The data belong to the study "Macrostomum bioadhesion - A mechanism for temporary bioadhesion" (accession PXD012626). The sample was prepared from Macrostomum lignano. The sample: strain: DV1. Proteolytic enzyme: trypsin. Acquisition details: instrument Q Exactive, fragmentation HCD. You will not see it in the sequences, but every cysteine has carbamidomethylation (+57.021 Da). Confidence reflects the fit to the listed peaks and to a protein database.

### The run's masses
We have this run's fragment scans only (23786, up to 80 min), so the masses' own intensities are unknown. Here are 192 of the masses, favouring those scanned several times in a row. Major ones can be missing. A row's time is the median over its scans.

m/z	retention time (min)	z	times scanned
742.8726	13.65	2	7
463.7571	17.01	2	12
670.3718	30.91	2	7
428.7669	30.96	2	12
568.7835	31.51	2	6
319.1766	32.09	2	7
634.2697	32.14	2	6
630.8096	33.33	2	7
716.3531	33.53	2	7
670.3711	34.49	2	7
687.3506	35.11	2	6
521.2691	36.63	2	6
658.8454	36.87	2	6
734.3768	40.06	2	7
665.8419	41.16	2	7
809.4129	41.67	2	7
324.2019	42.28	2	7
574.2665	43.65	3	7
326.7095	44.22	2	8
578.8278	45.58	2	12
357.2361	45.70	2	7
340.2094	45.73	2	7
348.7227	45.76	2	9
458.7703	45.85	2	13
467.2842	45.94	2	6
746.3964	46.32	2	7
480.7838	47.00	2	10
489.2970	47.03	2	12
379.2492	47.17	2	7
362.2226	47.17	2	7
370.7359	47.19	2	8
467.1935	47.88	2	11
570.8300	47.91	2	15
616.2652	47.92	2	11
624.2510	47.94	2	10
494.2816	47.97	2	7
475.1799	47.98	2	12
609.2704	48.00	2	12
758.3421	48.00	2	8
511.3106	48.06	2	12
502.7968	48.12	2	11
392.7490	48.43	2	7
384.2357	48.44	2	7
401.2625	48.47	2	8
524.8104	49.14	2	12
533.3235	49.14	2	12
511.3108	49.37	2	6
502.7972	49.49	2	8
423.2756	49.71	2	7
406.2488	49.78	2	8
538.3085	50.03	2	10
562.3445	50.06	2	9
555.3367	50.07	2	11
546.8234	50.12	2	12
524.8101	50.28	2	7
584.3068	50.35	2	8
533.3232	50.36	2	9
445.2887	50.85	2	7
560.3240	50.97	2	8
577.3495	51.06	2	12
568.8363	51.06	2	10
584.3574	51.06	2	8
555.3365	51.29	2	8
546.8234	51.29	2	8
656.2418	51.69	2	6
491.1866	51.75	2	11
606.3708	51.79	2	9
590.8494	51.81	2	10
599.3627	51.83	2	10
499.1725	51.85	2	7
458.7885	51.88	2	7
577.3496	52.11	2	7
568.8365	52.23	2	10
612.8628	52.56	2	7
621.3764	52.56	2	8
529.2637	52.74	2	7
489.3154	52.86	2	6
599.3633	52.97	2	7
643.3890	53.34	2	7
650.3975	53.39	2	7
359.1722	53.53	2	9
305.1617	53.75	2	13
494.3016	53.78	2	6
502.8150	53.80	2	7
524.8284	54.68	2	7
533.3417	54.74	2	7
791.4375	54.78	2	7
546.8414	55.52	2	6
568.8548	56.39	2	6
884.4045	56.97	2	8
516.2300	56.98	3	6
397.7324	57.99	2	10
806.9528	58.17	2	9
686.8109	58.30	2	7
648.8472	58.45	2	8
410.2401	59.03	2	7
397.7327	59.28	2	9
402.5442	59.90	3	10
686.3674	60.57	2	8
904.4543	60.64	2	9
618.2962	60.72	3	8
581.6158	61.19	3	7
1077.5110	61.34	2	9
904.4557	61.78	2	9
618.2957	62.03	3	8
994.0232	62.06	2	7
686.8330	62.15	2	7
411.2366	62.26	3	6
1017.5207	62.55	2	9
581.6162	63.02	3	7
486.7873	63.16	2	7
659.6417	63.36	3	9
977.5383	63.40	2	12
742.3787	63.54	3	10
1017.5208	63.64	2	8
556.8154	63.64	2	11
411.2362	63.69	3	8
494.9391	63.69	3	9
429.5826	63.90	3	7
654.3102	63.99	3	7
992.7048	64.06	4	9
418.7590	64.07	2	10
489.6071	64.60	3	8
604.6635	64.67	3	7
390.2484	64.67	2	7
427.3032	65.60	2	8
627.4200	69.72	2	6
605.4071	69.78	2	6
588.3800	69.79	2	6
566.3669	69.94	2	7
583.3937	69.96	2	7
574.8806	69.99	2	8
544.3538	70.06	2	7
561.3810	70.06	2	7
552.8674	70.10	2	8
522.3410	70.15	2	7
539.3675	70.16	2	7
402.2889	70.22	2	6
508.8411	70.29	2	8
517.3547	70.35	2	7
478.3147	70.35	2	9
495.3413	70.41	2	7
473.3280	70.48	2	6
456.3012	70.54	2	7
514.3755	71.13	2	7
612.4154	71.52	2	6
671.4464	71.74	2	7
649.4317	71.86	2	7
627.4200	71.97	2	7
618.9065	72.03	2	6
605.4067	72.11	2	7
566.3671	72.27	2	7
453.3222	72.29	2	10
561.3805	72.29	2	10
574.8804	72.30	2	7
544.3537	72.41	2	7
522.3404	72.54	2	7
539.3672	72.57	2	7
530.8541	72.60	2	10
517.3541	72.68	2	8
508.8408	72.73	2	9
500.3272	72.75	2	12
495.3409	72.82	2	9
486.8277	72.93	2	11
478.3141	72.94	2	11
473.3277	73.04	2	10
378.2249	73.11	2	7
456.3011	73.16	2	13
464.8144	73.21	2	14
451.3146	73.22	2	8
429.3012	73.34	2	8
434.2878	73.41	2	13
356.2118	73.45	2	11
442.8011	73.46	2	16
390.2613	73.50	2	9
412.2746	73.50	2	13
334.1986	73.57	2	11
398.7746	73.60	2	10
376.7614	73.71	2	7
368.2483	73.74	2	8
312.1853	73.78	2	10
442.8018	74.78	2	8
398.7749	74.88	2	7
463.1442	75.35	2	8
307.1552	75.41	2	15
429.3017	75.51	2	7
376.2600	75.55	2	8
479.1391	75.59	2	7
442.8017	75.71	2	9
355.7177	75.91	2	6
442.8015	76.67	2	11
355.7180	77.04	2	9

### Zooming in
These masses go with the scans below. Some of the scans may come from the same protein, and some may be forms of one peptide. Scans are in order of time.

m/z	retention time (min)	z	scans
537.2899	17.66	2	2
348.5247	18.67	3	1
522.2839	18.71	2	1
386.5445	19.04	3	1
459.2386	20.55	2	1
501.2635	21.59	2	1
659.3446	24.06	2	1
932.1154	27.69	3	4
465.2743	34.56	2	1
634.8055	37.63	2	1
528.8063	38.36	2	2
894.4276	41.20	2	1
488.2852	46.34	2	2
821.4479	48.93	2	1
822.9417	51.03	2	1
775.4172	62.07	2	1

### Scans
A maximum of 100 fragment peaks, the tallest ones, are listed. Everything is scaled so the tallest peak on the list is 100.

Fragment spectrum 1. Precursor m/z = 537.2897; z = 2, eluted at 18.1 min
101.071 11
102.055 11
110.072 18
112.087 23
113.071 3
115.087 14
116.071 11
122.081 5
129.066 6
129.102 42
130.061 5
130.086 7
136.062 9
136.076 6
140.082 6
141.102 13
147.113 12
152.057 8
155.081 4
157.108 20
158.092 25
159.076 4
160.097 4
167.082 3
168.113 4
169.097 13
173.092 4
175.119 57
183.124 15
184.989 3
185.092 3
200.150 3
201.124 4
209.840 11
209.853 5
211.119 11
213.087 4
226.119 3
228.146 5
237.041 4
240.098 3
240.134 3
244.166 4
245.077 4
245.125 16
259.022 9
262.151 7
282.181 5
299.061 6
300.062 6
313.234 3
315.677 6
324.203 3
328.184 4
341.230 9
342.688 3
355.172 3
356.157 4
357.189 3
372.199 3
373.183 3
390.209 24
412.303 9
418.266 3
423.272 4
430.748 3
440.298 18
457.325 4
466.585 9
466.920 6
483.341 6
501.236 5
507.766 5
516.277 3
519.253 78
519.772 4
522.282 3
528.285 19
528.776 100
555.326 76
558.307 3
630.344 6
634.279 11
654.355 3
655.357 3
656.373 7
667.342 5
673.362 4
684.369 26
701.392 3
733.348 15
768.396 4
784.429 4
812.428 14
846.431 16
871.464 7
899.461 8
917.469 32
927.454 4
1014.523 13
Identified fragments:
y1 175.119
y2 262.151
y3 390.209
y4 519.253
y5 634.279
y6 733.348
y7 846.431
y8 917.469
b2 228.146
b3 341.230
b4 440.298
b5 555.326
b6 684.369
b6(2+) 342.688
b7 812.428
b8 899.461
y1-H2O 157.108
y1-NH3 158.092
y2-NH3 245.125
y3-H2O 372.199
y3-NH3 373.183
b2-NH3 211.119
b3-NH3 324.203
b4-NH3 423.272
b6-NH3 667.342
a2 200.150
a3 313.234
a4 412.303
a6 656.373
a7 784.429
a8 871.464
parent-H2O(2+) 528.285
parent-NH3(2+) 528.776
DE internal 245.077
immonium Q 101.071
immonium E 102.055
immonium R-NH3 112.087
First choice: RALVDEQSR (confidence 0.99)

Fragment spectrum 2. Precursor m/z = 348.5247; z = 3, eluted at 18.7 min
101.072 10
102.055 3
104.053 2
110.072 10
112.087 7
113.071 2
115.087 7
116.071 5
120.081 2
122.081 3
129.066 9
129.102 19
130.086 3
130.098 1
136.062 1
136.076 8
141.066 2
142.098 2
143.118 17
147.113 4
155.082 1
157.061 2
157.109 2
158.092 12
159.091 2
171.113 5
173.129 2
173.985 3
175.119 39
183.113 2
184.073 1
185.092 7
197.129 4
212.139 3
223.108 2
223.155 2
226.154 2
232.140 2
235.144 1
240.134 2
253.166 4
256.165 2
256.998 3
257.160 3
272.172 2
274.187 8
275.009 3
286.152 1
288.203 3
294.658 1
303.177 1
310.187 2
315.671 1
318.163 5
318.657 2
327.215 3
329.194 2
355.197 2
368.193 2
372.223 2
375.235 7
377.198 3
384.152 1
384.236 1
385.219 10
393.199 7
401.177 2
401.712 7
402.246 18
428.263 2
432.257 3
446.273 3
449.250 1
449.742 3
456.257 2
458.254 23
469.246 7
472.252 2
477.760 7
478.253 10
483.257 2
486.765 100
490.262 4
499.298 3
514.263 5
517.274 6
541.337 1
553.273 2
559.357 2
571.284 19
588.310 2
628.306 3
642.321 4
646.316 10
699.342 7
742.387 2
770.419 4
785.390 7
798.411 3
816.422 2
Identified fragments:
y1 175.119
y2 274.187
y3 402.246
y4 517.274
y5 646.316
y6(2+) 401.712
y7(2+) 458.254
y8(2+) 486.765
b2 129.066
b6 642.321
y1-H2O 157.109
y1-NH3 158.092
y2-NH3 257.160
y3-H2O 384.236
y3-NH3 385.219
y5-H2O 628.306
y6-NH3 785.390
y6-NH3(2+) 393.199
y7-H2O(2+) 449.250
y7-NH3(2+) 449.742
y8-H2O(2+) 477.760
y8-NH3(2+) 478.253
a2 101.072
GL-CO internal 143.118
GL internal 171.113
RE internal 286.152
GLR internal 327.215
RED internal 401.177
GLRE internal 456.257
LRED internal 514.263
immonium E 102.055
immonium R-NH3 112.087
First choice: AGLREDQVR (confidence 0.99)

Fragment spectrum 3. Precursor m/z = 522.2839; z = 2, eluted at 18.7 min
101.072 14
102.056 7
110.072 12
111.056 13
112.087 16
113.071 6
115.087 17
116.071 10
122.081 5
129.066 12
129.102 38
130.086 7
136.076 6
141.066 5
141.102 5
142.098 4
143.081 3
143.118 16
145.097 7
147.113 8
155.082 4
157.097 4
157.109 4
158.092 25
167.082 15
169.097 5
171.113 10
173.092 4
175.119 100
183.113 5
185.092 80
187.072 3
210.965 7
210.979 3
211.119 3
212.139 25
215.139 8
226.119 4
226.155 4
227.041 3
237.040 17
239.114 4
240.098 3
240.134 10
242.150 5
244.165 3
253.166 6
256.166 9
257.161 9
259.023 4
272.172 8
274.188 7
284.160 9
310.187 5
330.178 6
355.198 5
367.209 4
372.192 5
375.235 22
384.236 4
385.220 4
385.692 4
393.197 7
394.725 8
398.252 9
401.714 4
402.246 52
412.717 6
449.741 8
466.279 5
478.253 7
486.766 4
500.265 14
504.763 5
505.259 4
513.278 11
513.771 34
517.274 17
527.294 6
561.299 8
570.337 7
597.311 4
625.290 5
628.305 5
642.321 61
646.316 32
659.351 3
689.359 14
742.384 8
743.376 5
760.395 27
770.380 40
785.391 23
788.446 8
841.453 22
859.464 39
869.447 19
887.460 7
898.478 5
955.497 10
Same neutral mass as scan 2, in a different charge state and at about the same time. Recurring here: scan 2's b6, y1, y2, y3, y4, y5, y6(2+) and y8(2+).
Identified fragments:
y1 175.119
y2 274.188
y3 402.246
y4 517.274
y5 646.316
y6(2+) 401.714
y8(2+) 486.766
b2 129.066
b3 242.150
b4 398.252
b5 527.294
b6 642.321
b7 770.380
b7(2+) 385.692
b8 869.447
y1-H2O 157.109
y1-NH3 158.092
y2-NH3 257.161
y3-H2O 384.236
y3-NH3 385.220
y5-H2O 628.305
y6-NH3 785.391
y6-NH3(2+) 393.197
y7-NH3 898.478
y7-NH3(2+) 449.741
y8-NH3 955.497
y8-NH3(2+) 478.253
b2-H2O 111.056
b6-NH3 625.290
a2 101.072
a7 742.384
a8 841.453
parent-H2O(2+) 513.278
parent-NH3(2+) 513.771
GL-CO internal 143.118
GL internal 171.113
immonium E 102.056
immonium R-NH3 112.087
First choice: AGLREDQVR (confidence 0.99)

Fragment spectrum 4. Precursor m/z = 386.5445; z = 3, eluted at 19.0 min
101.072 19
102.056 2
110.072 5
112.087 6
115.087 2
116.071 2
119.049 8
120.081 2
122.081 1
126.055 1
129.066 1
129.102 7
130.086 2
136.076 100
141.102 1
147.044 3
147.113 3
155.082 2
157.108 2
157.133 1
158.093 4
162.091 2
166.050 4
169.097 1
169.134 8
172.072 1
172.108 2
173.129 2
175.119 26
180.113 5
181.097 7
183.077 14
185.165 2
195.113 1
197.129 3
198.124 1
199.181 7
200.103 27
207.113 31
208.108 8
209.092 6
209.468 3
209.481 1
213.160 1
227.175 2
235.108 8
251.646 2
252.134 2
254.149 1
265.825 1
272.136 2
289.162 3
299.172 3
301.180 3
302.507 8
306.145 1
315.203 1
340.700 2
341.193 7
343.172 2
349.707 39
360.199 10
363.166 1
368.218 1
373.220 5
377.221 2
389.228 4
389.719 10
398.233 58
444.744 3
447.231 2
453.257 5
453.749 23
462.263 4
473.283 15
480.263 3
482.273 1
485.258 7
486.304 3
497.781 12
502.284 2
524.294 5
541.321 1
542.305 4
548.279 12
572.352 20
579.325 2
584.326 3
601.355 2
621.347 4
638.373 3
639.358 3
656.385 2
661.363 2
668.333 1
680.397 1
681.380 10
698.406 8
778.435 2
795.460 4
Identified fragments:
y1 175.119
y4 502.284
y4(2+) 251.646
y5 601.355
y5(2+) 301.180
y6 698.406
y6(2+) 349.707
y7 795.460
y7(2+) 398.233
y7(3+) 265.825
y8(2+) 462.263
y9(2+) 497.781
b2 235.108
b3 363.166
y1-H2O 157.108
y1-NH3 158.093
y4-NH3 485.258
y5-NH3 584.326
y6-NH3 681.380
y6-NH3(2+) 341.193
y7-NH3 778.435
y7-NH3(2+) 389.719
y8-NH3(2+) 453.749
a2 207.113
PV-CO internal 169.134
GN internal 172.072
AQ-CO internal 172.108
PP internal 195.113
PV internal 197.129
AQ internal 200.103
PVG internal 254.149
PVGNR internal 524.294
PPVGNR internal 621.347
immonium Q 101.072
immonium R-NH3 112.087
immonium Y 136.076
First choice: YAQPPVGNRR (confidence 0.99)

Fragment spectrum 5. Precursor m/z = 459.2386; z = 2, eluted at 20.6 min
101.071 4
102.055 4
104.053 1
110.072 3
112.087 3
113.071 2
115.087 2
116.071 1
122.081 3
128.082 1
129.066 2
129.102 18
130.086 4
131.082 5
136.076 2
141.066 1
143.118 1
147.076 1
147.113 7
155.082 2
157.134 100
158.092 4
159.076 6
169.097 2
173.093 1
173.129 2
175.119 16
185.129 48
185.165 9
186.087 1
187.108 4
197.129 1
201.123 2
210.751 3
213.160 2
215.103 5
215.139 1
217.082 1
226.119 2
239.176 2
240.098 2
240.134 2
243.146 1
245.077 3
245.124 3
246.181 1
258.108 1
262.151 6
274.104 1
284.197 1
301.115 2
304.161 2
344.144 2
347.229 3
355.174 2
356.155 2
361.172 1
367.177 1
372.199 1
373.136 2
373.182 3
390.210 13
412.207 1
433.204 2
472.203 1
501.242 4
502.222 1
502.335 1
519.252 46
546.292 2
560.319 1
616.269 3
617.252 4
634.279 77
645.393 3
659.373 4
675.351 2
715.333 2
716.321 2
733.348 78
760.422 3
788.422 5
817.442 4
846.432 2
Against scan 1, this peptide measures about 156.10 Da lighter. The peaks in common include scan 1's y1, y2, y3, y4, y5, y6 and y7. Shifted by that mass: that scan's b3 to 185.129 (b2 here), b4 to 284.197 (b3 here).
Identified fragments:
y1 175.119
y2 262.151
y3 390.210
y4 519.252
y5 634.279
y6 733.348
y6(2+) 367.177
y7 846.432
b2 185.129
b3 284.197
y1-NH3 158.092
y2-NH3 245.124
y3-H2O 372.199
y3-NH3 373.182
y4-H2O 501.242
y4-NH3 502.222
y5-H2O 616.269
y5-NH3 617.252
y6-H2O 715.333
y6-NH3 716.321
a2 157.134
LV-CO internal 185.165
VD-CO internal 187.108
LV internal 213.160
VD internal 215.103
DE-CO internal 217.082
EQ-H2O internal 240.098
DE internal 245.077
EQ internal 258.108
VDE internal 344.144
DEQ internal 373.136
VDEQ internal 472.203
immonium Q 101.071
immonium E 102.055
immonium R-NH3 112.087
First choice: ALVDEQSR (confidence 0.99)

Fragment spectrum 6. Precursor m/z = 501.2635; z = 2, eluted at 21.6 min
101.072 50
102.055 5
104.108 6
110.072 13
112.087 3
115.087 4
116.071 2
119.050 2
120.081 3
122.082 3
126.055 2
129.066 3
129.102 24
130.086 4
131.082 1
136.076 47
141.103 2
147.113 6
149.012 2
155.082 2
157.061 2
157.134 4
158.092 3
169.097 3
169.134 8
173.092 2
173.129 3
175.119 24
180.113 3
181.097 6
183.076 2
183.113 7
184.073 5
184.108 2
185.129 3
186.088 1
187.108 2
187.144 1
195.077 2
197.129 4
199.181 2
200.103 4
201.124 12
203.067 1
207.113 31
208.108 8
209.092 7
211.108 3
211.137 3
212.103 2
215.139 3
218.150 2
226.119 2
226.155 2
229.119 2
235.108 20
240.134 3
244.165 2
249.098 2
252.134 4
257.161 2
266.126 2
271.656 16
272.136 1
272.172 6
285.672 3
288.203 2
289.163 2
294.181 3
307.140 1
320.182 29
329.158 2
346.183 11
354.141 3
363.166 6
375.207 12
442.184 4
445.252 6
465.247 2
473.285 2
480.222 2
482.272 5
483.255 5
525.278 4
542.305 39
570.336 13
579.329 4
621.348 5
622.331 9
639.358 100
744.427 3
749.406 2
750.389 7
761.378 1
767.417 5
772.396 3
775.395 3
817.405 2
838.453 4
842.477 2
Relative to scan 4, the neutral mass is about 156.10 Da lighter. Shared peaks include scan 4's b2, b3 and y1. Moved by the same mass, divided by the ion's charge: that scan's y4 to 346.183 (y3 here), y5 to 445.252 (y4 here), y6 to 542.305 (y5 here), y6(2+) to 271.656 (y5(2+) here), y7 to 639.358 (y6 here).
Identified fragments:
y1 175.119
y2 289.163
y3 346.183
y4 445.252
y5 542.305
y5(2+) 271.656
y6 639.358
y6(2+) 320.182
y7 767.417
y8 838.453
b2 235.108
b3 363.166
y1-NH3 158.092
y2-NH3 272.136
y3-NH3 329.158
y5-NH3 525.278
y6-NH3 622.331
y7-NH3 750.389
a2 207.113
PV-CO internal 169.134
PV internal 197.129
AQ internal 200.103
QP internal 226.119
PPV internal 294.181
PPVGN internal 465.247
immonium Q 101.072
immonium R-NH3 112.087
immonium Y 136.076
First choice: YAQPPVGNR (confidence 0.99)

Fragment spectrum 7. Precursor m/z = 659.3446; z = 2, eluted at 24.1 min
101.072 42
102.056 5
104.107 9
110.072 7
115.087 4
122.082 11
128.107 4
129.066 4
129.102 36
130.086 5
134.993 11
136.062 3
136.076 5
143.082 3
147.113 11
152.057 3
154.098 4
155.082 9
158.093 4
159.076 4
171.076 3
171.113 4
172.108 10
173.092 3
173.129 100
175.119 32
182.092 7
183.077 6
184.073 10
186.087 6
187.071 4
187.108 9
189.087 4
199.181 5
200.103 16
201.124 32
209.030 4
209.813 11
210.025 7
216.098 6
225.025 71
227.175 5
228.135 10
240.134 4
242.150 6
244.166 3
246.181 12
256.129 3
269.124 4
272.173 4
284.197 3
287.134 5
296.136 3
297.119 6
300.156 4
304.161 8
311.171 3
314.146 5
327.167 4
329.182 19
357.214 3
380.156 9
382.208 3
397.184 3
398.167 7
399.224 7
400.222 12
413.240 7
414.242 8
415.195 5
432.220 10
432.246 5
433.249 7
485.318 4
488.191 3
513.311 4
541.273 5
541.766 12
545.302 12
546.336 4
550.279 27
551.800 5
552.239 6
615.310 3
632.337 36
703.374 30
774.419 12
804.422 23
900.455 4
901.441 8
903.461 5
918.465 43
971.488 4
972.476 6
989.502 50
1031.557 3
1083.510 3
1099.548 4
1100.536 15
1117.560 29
Identified fragments:
y1 175.119
y2 304.161
y3 432.220
y4 545.302
y5 632.337
y6 703.374
y7 804.422
y8 918.465
y9 989.502
y10 1117.560
b2 201.124
b3 329.182
b4 400.222
b6 615.310
y1-NH3 158.093
y2-NH3 287.134
y3-NH3 415.195
y8-H2O 900.455
y8-NH3 901.441
y9-H2O 971.488
y9-NH3 972.476
y10-H2O 1099.548
y10-NH3 1100.536
y10-H2O(2+) 550.279
b3-H2O 311.171
b4-H2O 382.208
a2 173.129
TA-H2O internal 155.082
AS internal 159.076
QA-CO internal 172.108
TA internal 173.092
AN internal 186.087
QA internal 200.103
NT internal 216.098
VQ internal 228.135
LQ internal 242.150
QAN internal 314.146
immonium Q 101.072
immonium E 102.056
First choice: TVQANTASLQER (confidence 0.99)

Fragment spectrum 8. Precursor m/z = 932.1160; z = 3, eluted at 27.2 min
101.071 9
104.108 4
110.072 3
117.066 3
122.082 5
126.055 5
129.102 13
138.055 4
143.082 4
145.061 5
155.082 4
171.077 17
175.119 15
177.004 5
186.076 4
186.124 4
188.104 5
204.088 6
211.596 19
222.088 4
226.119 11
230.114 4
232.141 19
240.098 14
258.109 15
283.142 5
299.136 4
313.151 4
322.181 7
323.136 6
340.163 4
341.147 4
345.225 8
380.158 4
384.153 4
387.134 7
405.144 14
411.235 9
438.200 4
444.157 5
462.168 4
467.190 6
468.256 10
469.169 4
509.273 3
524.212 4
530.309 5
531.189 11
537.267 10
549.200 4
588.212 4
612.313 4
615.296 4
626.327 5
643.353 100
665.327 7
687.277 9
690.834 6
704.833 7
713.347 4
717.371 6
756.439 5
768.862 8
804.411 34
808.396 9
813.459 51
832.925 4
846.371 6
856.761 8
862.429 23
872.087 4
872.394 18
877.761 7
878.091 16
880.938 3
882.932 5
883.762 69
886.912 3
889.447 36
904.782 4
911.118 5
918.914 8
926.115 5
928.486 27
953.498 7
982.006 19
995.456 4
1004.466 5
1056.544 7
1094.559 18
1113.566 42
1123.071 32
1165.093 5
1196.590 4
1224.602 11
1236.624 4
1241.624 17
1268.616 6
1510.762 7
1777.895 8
Identified fragments:
y1 175.119
y2 322.181
y20(2+) 1196.590
y22(2+) 1268.616
b2 143.082
b3 258.109
b12(2+) 612.313
b3-H2O 240.098
b5-H2O 384.153
a3 230.114
parent-NH3(3+) 926.115
immonium H 110.072
First choice: AADGSHKVVVVCYYYPSGNVMSSFR picked at isotope +1 (confidence 0.20); or SGSGGSVAIATSGLGGCGGGGEDSIVRCIR (confidence 0.15)
More than one peptide fits the precursor and some of the fragments.

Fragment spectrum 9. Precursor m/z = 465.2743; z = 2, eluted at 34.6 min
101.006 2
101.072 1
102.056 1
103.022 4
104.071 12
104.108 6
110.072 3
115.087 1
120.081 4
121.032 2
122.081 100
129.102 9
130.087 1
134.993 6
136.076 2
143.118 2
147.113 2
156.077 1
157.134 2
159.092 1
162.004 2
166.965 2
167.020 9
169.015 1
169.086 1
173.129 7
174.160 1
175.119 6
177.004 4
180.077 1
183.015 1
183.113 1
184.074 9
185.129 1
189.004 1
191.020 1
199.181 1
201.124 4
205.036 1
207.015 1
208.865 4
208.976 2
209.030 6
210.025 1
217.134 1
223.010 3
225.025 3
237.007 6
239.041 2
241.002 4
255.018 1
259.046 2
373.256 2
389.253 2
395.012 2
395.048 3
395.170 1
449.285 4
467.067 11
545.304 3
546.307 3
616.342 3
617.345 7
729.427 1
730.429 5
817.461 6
Identified fragments:
y1 175.119
y3 373.256
y5 545.304
y6 616.342
y7 729.427
b2 201.124
b2-H2O 183.113
a2 173.129
First choice: ISIAGDVVR (confidence 0.90)

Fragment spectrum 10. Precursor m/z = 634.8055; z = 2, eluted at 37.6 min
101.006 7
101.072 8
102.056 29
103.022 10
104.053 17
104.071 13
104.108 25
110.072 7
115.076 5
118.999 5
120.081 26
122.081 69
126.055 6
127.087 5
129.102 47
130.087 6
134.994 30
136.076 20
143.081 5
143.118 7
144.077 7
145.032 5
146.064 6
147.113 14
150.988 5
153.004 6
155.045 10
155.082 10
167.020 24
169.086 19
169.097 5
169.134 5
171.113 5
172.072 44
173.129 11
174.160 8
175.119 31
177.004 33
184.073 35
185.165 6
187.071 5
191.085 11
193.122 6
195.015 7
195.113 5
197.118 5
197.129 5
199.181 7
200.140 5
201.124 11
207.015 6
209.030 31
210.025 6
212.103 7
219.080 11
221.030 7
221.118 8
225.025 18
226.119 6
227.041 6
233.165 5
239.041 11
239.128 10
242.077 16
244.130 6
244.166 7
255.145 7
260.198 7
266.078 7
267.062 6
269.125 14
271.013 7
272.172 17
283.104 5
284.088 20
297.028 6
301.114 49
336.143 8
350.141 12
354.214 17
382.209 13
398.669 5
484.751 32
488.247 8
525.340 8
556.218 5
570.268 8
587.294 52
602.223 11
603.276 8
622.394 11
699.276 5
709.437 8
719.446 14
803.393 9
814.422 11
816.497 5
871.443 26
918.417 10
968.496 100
Identified fragments:
y1 175.119
y4 587.294
y7 814.422
y8 871.443
y9 968.496
y9(2+) 484.751
b2 172.072
b3 301.114
y4-NH3 570.268
b2-NH3 155.045
b3-H2O 283.104
b3-NH3 284.088
a2 144.077
PGG internal 212.103
PGGG internal 269.125
PGGGI internal 382.209
immonium E 102.056
First choice: NGEPGGGIPWER (confidence 0.99)

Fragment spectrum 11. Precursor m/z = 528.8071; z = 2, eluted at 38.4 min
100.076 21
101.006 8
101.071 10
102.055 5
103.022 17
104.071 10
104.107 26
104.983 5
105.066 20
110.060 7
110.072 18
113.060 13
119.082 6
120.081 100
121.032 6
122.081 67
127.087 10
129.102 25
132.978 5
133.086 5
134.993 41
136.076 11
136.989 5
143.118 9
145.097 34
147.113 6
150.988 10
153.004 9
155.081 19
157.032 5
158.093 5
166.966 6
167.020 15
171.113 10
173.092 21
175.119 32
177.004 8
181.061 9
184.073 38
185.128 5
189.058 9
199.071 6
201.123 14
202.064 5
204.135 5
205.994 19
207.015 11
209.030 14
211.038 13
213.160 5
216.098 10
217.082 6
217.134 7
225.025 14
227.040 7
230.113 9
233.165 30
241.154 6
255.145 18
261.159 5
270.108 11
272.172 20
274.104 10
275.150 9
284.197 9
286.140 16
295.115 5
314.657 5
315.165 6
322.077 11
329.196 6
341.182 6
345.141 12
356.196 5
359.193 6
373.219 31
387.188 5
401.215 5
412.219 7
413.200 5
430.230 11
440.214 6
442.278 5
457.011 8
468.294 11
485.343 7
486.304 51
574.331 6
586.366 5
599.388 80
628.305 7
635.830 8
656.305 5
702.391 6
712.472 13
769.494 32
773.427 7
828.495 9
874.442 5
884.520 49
Identified fragments:
y1 175.119
y2 272.172
y3 373.219
y4 486.304
y5 599.388
y6 712.472
y7 769.494
y8 884.520
b2 173.092
b4 345.141
y1-NH3 158.093
y2-NH3 255.145
y3-NH3 356.196
y4-H2O 468.294
b2-H2O 155.081
b3-H2O 270.108
b5-H2O 440.214
a2 145.097
TDG internal 274.104
GLL internal 284.197
DGL internal 286.140
TDGL internal 387.188
First choice: ATDGLLLTPR (confidence 0.99)

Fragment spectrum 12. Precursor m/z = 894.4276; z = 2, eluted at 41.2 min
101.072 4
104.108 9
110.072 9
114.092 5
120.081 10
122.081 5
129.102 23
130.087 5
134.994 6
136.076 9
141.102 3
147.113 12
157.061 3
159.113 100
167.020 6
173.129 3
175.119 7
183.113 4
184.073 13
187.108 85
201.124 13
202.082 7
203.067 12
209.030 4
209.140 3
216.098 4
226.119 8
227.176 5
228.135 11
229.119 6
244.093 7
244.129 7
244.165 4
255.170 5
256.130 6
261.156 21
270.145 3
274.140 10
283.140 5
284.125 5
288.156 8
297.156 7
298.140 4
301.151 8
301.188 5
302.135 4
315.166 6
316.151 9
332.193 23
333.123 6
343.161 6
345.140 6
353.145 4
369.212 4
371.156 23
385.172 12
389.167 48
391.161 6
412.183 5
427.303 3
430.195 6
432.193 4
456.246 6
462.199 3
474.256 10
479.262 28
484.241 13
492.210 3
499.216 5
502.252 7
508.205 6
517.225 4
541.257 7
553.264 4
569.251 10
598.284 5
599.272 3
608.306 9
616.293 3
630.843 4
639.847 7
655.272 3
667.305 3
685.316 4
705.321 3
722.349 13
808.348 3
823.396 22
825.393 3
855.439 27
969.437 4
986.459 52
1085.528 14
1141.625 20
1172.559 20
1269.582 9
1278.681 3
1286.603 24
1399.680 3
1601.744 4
Identified fragments:
y1 147.113
y2 261.156
y3 332.193
y4 479.262
y5 608.306
y6 722.349
y7 823.396
y8 986.459
y9 1085.528
y10 1172.559
y11 1286.603
y12 1399.680
y14 1601.744
b2 187.108
b3 274.140
b4 389.167
b5 502.252
b6 616.293
y1-H2O 129.102
y1-NH3 130.087
y2-NH3 244.129
y3-NH3 315.166
y6-NH3 705.321
y8-NH3 969.437
y11-NH3 1269.582
b3-H2O 256.130
b4-H2O 371.156
b5-H2O 484.241
b6-H2O 598.284
b6-NH3 599.272
b7-H2O 685.316
a2 159.113
a5 474.256
NS-H2O internal 184.073
DI-CO internal 201.124
NS internal 202.082
SD internal 203.067
TN internal 216.098
IN internal 228.135
DI internal 229.119
NE internal 244.093
NSV-H2O internal 283.140
VSD-H2O internal 284.125
SDI-H2O internal 298.140
NSV internal 301.151
VSD internal 302.135
SDI internal 316.151
DIN internal 343.161
TNE internal 345.140
NEF internal 391.161
SDIN internal 430.195
NEFA internal 462.199
TNEF internal 492.210
YTNE internal 508.205
immonium F 120.081
immonium Y 136.076
First choice: SVSDINSVYTNEFANK (confidence 0.99)

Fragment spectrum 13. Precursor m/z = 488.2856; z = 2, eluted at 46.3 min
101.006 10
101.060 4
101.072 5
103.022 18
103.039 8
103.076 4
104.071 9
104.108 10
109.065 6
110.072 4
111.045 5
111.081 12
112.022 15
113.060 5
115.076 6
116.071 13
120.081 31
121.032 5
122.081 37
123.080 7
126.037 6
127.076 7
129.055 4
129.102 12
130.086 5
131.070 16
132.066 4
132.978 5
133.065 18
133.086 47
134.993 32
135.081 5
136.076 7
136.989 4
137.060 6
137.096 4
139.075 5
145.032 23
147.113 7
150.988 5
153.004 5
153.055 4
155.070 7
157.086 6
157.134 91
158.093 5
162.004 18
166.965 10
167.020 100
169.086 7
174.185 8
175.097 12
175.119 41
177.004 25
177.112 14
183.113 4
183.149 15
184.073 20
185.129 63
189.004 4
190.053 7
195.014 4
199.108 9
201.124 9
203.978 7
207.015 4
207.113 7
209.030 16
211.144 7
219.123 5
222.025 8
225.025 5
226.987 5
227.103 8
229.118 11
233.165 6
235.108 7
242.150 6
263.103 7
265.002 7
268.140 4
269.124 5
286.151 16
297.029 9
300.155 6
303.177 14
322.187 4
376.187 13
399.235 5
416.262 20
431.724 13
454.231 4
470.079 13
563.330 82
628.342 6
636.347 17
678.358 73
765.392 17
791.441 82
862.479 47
Identified fragments:
y1 175.119
y2 303.177
y3 416.262
y4 563.330
y5 678.358
y6 791.441
y7 862.479
b2 185.129
y1-NH3 158.093
y2-NH3 286.151
y3-NH3 399.235
a2 157.134
ALD internal 300.155
LDF internal 376.187
immonium Q 101.072
immonium F 120.081
First choice: LALDFIQR (confidence 0.99)

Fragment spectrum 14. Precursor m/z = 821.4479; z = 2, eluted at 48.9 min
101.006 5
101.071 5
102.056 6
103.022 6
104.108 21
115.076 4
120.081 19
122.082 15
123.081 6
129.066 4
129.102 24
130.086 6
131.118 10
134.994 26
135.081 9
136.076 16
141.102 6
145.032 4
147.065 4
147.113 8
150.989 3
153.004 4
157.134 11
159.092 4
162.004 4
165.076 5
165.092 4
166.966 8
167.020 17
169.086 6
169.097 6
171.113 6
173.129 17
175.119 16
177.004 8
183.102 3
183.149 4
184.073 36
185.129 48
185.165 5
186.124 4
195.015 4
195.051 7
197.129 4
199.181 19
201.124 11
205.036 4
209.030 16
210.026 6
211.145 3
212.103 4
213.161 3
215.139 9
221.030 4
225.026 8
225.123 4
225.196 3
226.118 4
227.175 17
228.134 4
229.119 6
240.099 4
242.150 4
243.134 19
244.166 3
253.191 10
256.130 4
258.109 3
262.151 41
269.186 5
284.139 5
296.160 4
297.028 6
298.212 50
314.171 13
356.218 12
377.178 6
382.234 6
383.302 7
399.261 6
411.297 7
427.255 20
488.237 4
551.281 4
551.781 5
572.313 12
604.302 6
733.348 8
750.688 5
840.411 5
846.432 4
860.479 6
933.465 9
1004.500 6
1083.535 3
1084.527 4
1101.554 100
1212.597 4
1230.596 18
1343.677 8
Identified fragments:
y1 175.119
y2 262.151
y3 377.178
y5 604.302
y6 733.348
y7 846.432
y8 933.465
y9 1004.500
y10 1101.554
y10(2+) 551.281
y11 1230.596
y12 1343.677
b2 185.129
b3 298.212
b4 411.297
y10-H2O 1083.535
y10-NH3 1084.527
y11-H2O 1212.597
a2 157.134
a4 383.302
PAS internal 256.130
LLE internal 356.218
ALLE internal 427.255
immonium Q 101.071
immonium E 102.056
y10(2+) iso1 551.781
First choice: LALLEPASLEQVDSR picked at isotope +1 (confidence 0.99)

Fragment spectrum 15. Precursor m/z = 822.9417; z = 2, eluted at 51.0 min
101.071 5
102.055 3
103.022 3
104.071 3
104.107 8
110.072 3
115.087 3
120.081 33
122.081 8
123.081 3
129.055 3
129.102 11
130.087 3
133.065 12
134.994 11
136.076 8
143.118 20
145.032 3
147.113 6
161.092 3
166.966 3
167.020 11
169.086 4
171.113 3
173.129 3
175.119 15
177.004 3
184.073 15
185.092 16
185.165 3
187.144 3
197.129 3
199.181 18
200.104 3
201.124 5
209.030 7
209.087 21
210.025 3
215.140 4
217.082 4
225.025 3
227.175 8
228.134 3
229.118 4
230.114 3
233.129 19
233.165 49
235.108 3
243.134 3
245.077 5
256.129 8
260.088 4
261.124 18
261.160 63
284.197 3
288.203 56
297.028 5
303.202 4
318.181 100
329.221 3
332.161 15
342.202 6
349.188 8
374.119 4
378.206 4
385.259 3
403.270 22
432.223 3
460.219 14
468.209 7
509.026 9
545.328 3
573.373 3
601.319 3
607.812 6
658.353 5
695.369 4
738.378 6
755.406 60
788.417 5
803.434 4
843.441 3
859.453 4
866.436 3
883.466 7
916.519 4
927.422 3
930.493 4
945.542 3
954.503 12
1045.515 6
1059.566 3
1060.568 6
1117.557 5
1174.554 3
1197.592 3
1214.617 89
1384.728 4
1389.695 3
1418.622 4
Identified fragments:
y1 175.119
y2 288.203
y6 658.353
y7 755.406
y7(2+) 378.206
y8 883.466
y9 954.503
y10 1117.557
y11 1214.617
y11(2+) 607.812
y13 1384.728
b2 261.160
b3 318.181
y7-NH3 738.378
y8-NH3 866.436
y11-NH3 1197.592
a2 233.165
LG-CO internal 143.118
LG internal 171.113
AQ internal 200.104
DL-CO internal 201.124
DL internal 229.118
PY-CO internal 233.129
YA internal 235.108
PTG internal 256.129
PY internal 261.124
LGI internal 284.197
PYA internal 332.161
PYAQ internal 460.219
PPTGD internal 468.209
immonium Q 101.071
immonium F 120.081
immonium Y 136.076
First choice: FLGIPYAQPPTGDLR (confidence 0.99)

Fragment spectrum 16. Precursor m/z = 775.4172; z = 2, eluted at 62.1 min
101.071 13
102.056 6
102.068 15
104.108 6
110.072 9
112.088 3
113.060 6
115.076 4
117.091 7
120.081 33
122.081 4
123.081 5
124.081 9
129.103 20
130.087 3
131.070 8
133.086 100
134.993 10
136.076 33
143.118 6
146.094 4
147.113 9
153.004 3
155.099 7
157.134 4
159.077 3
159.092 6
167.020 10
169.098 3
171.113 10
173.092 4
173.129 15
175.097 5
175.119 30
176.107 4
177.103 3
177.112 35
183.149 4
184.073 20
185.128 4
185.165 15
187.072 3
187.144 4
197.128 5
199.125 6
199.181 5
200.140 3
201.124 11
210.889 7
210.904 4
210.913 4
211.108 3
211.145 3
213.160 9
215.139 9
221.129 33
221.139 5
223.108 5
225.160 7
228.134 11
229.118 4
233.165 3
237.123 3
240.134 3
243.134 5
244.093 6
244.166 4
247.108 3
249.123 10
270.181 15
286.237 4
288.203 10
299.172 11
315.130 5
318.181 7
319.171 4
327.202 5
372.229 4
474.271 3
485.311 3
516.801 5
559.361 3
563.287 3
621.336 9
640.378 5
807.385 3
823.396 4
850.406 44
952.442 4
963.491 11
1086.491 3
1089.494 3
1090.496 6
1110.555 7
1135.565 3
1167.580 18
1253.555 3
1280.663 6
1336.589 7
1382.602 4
Identified fragments:
y1 175.119
y3 319.171
y8 850.406
y9 963.491
y10 1110.555
y11 1167.580
y12 1280.663
b2 171.113
b3 270.181
a2 143.118
LGF internal 318.181
GVLG internal 327.202
immonium E 102.056
immonium R-NH3 112.088
immonium F 120.081
First choice: LGVLGFLPFSAEGSR (confidence 0.90)

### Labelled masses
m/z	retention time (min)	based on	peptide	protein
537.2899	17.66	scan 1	RALVDEQSR	phosphoethanolamine N-methyltransferase (A0A267FYY4)
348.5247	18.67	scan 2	AGLREDQVR	phosphoethanolamine N-methyltransferase (A0A267FYY4)
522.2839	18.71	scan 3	AGLREDQVR	phosphoethanolamine N-methyltransferase (A0A267FYY4)
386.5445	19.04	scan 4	YAQPPVGNRR	Carboxylesterase type B domain-containing protein (A0A267G2Z9)
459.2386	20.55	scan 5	ALVDEQSR	phosphoethanolamine N-methyltransferase (A0A267FYY4)
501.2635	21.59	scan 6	YAQPPVGNR	Carboxylesterase type B domain-containing protein (A0A267G2Z9)
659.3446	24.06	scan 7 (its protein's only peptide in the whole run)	TVQANTASLQER	Dynactin domain-containing protein (A0A267F1W2) (rests on one peptide)
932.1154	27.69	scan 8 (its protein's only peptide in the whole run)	AADGSHKVVVVCYYYPSGNVMSSFR picked at isotope +1 (only a guess)	Uncharacterized protein (A0A267FTD6), if the peptide is right (rests on one peptide)
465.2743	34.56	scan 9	ISIAGDVVR	Carboxylesterase type B domain-containing protein (A0A267G2Z9)
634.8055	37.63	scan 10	NGEPGGGIPWER	a variant or close relative of Carboxylesterase type B domain-containing protein (A0A267G2Z9)
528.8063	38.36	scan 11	ATDGLLLTPR	a variant or close relative of Carboxylesterase type B domain-containing protein (A0A267G2Z9)
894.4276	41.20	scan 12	SVSDINSVYTNEFANK	Carboxylesterase type B domain-containing protein (A0A267G2Z9)
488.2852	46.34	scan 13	LALDFIQR	Carboxylesterase type B domain-containing protein (A0A267G2Z9)
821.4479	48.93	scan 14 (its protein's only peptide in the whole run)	LALLEPASLEQVDSR picked at isotope +1	Dynactin domain-containing protein (A0A267F1W2) (rests on one peptide)
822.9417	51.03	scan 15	FLGIPYAQPPTGDLR	Carboxylesterase type B domain-containing protein (A0A267G2Z9)
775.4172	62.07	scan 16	LGVLGFLPFSAEGSR	Carboxylesterase type B domain-containing protein (A0A267G2Z9)

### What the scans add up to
- Scans 1, 2, 3 and 5: 3 peptides of phosphoethanolamine N-methyltransferase (BOX15_Mlig025765g3, A0A267FYY4). These scans cover residues 105-113 and 217-225 of its 272 residues.
- Scans 4, 6, 9, 10, 11, 12, 13, 15 and 16: 9 peptides of Carboxylesterase type B domain-containing protein (BOX15_Mlig018316g3, A0A267G2Z9) or of its close relatives.
- Scans 7 and 14: 2 peptides of Dynactin domain-containing protein (BOX15_Mlig032234g1, A0A267F1W2). These scans cover residues 271-285 and 388-399 of its 405 residues.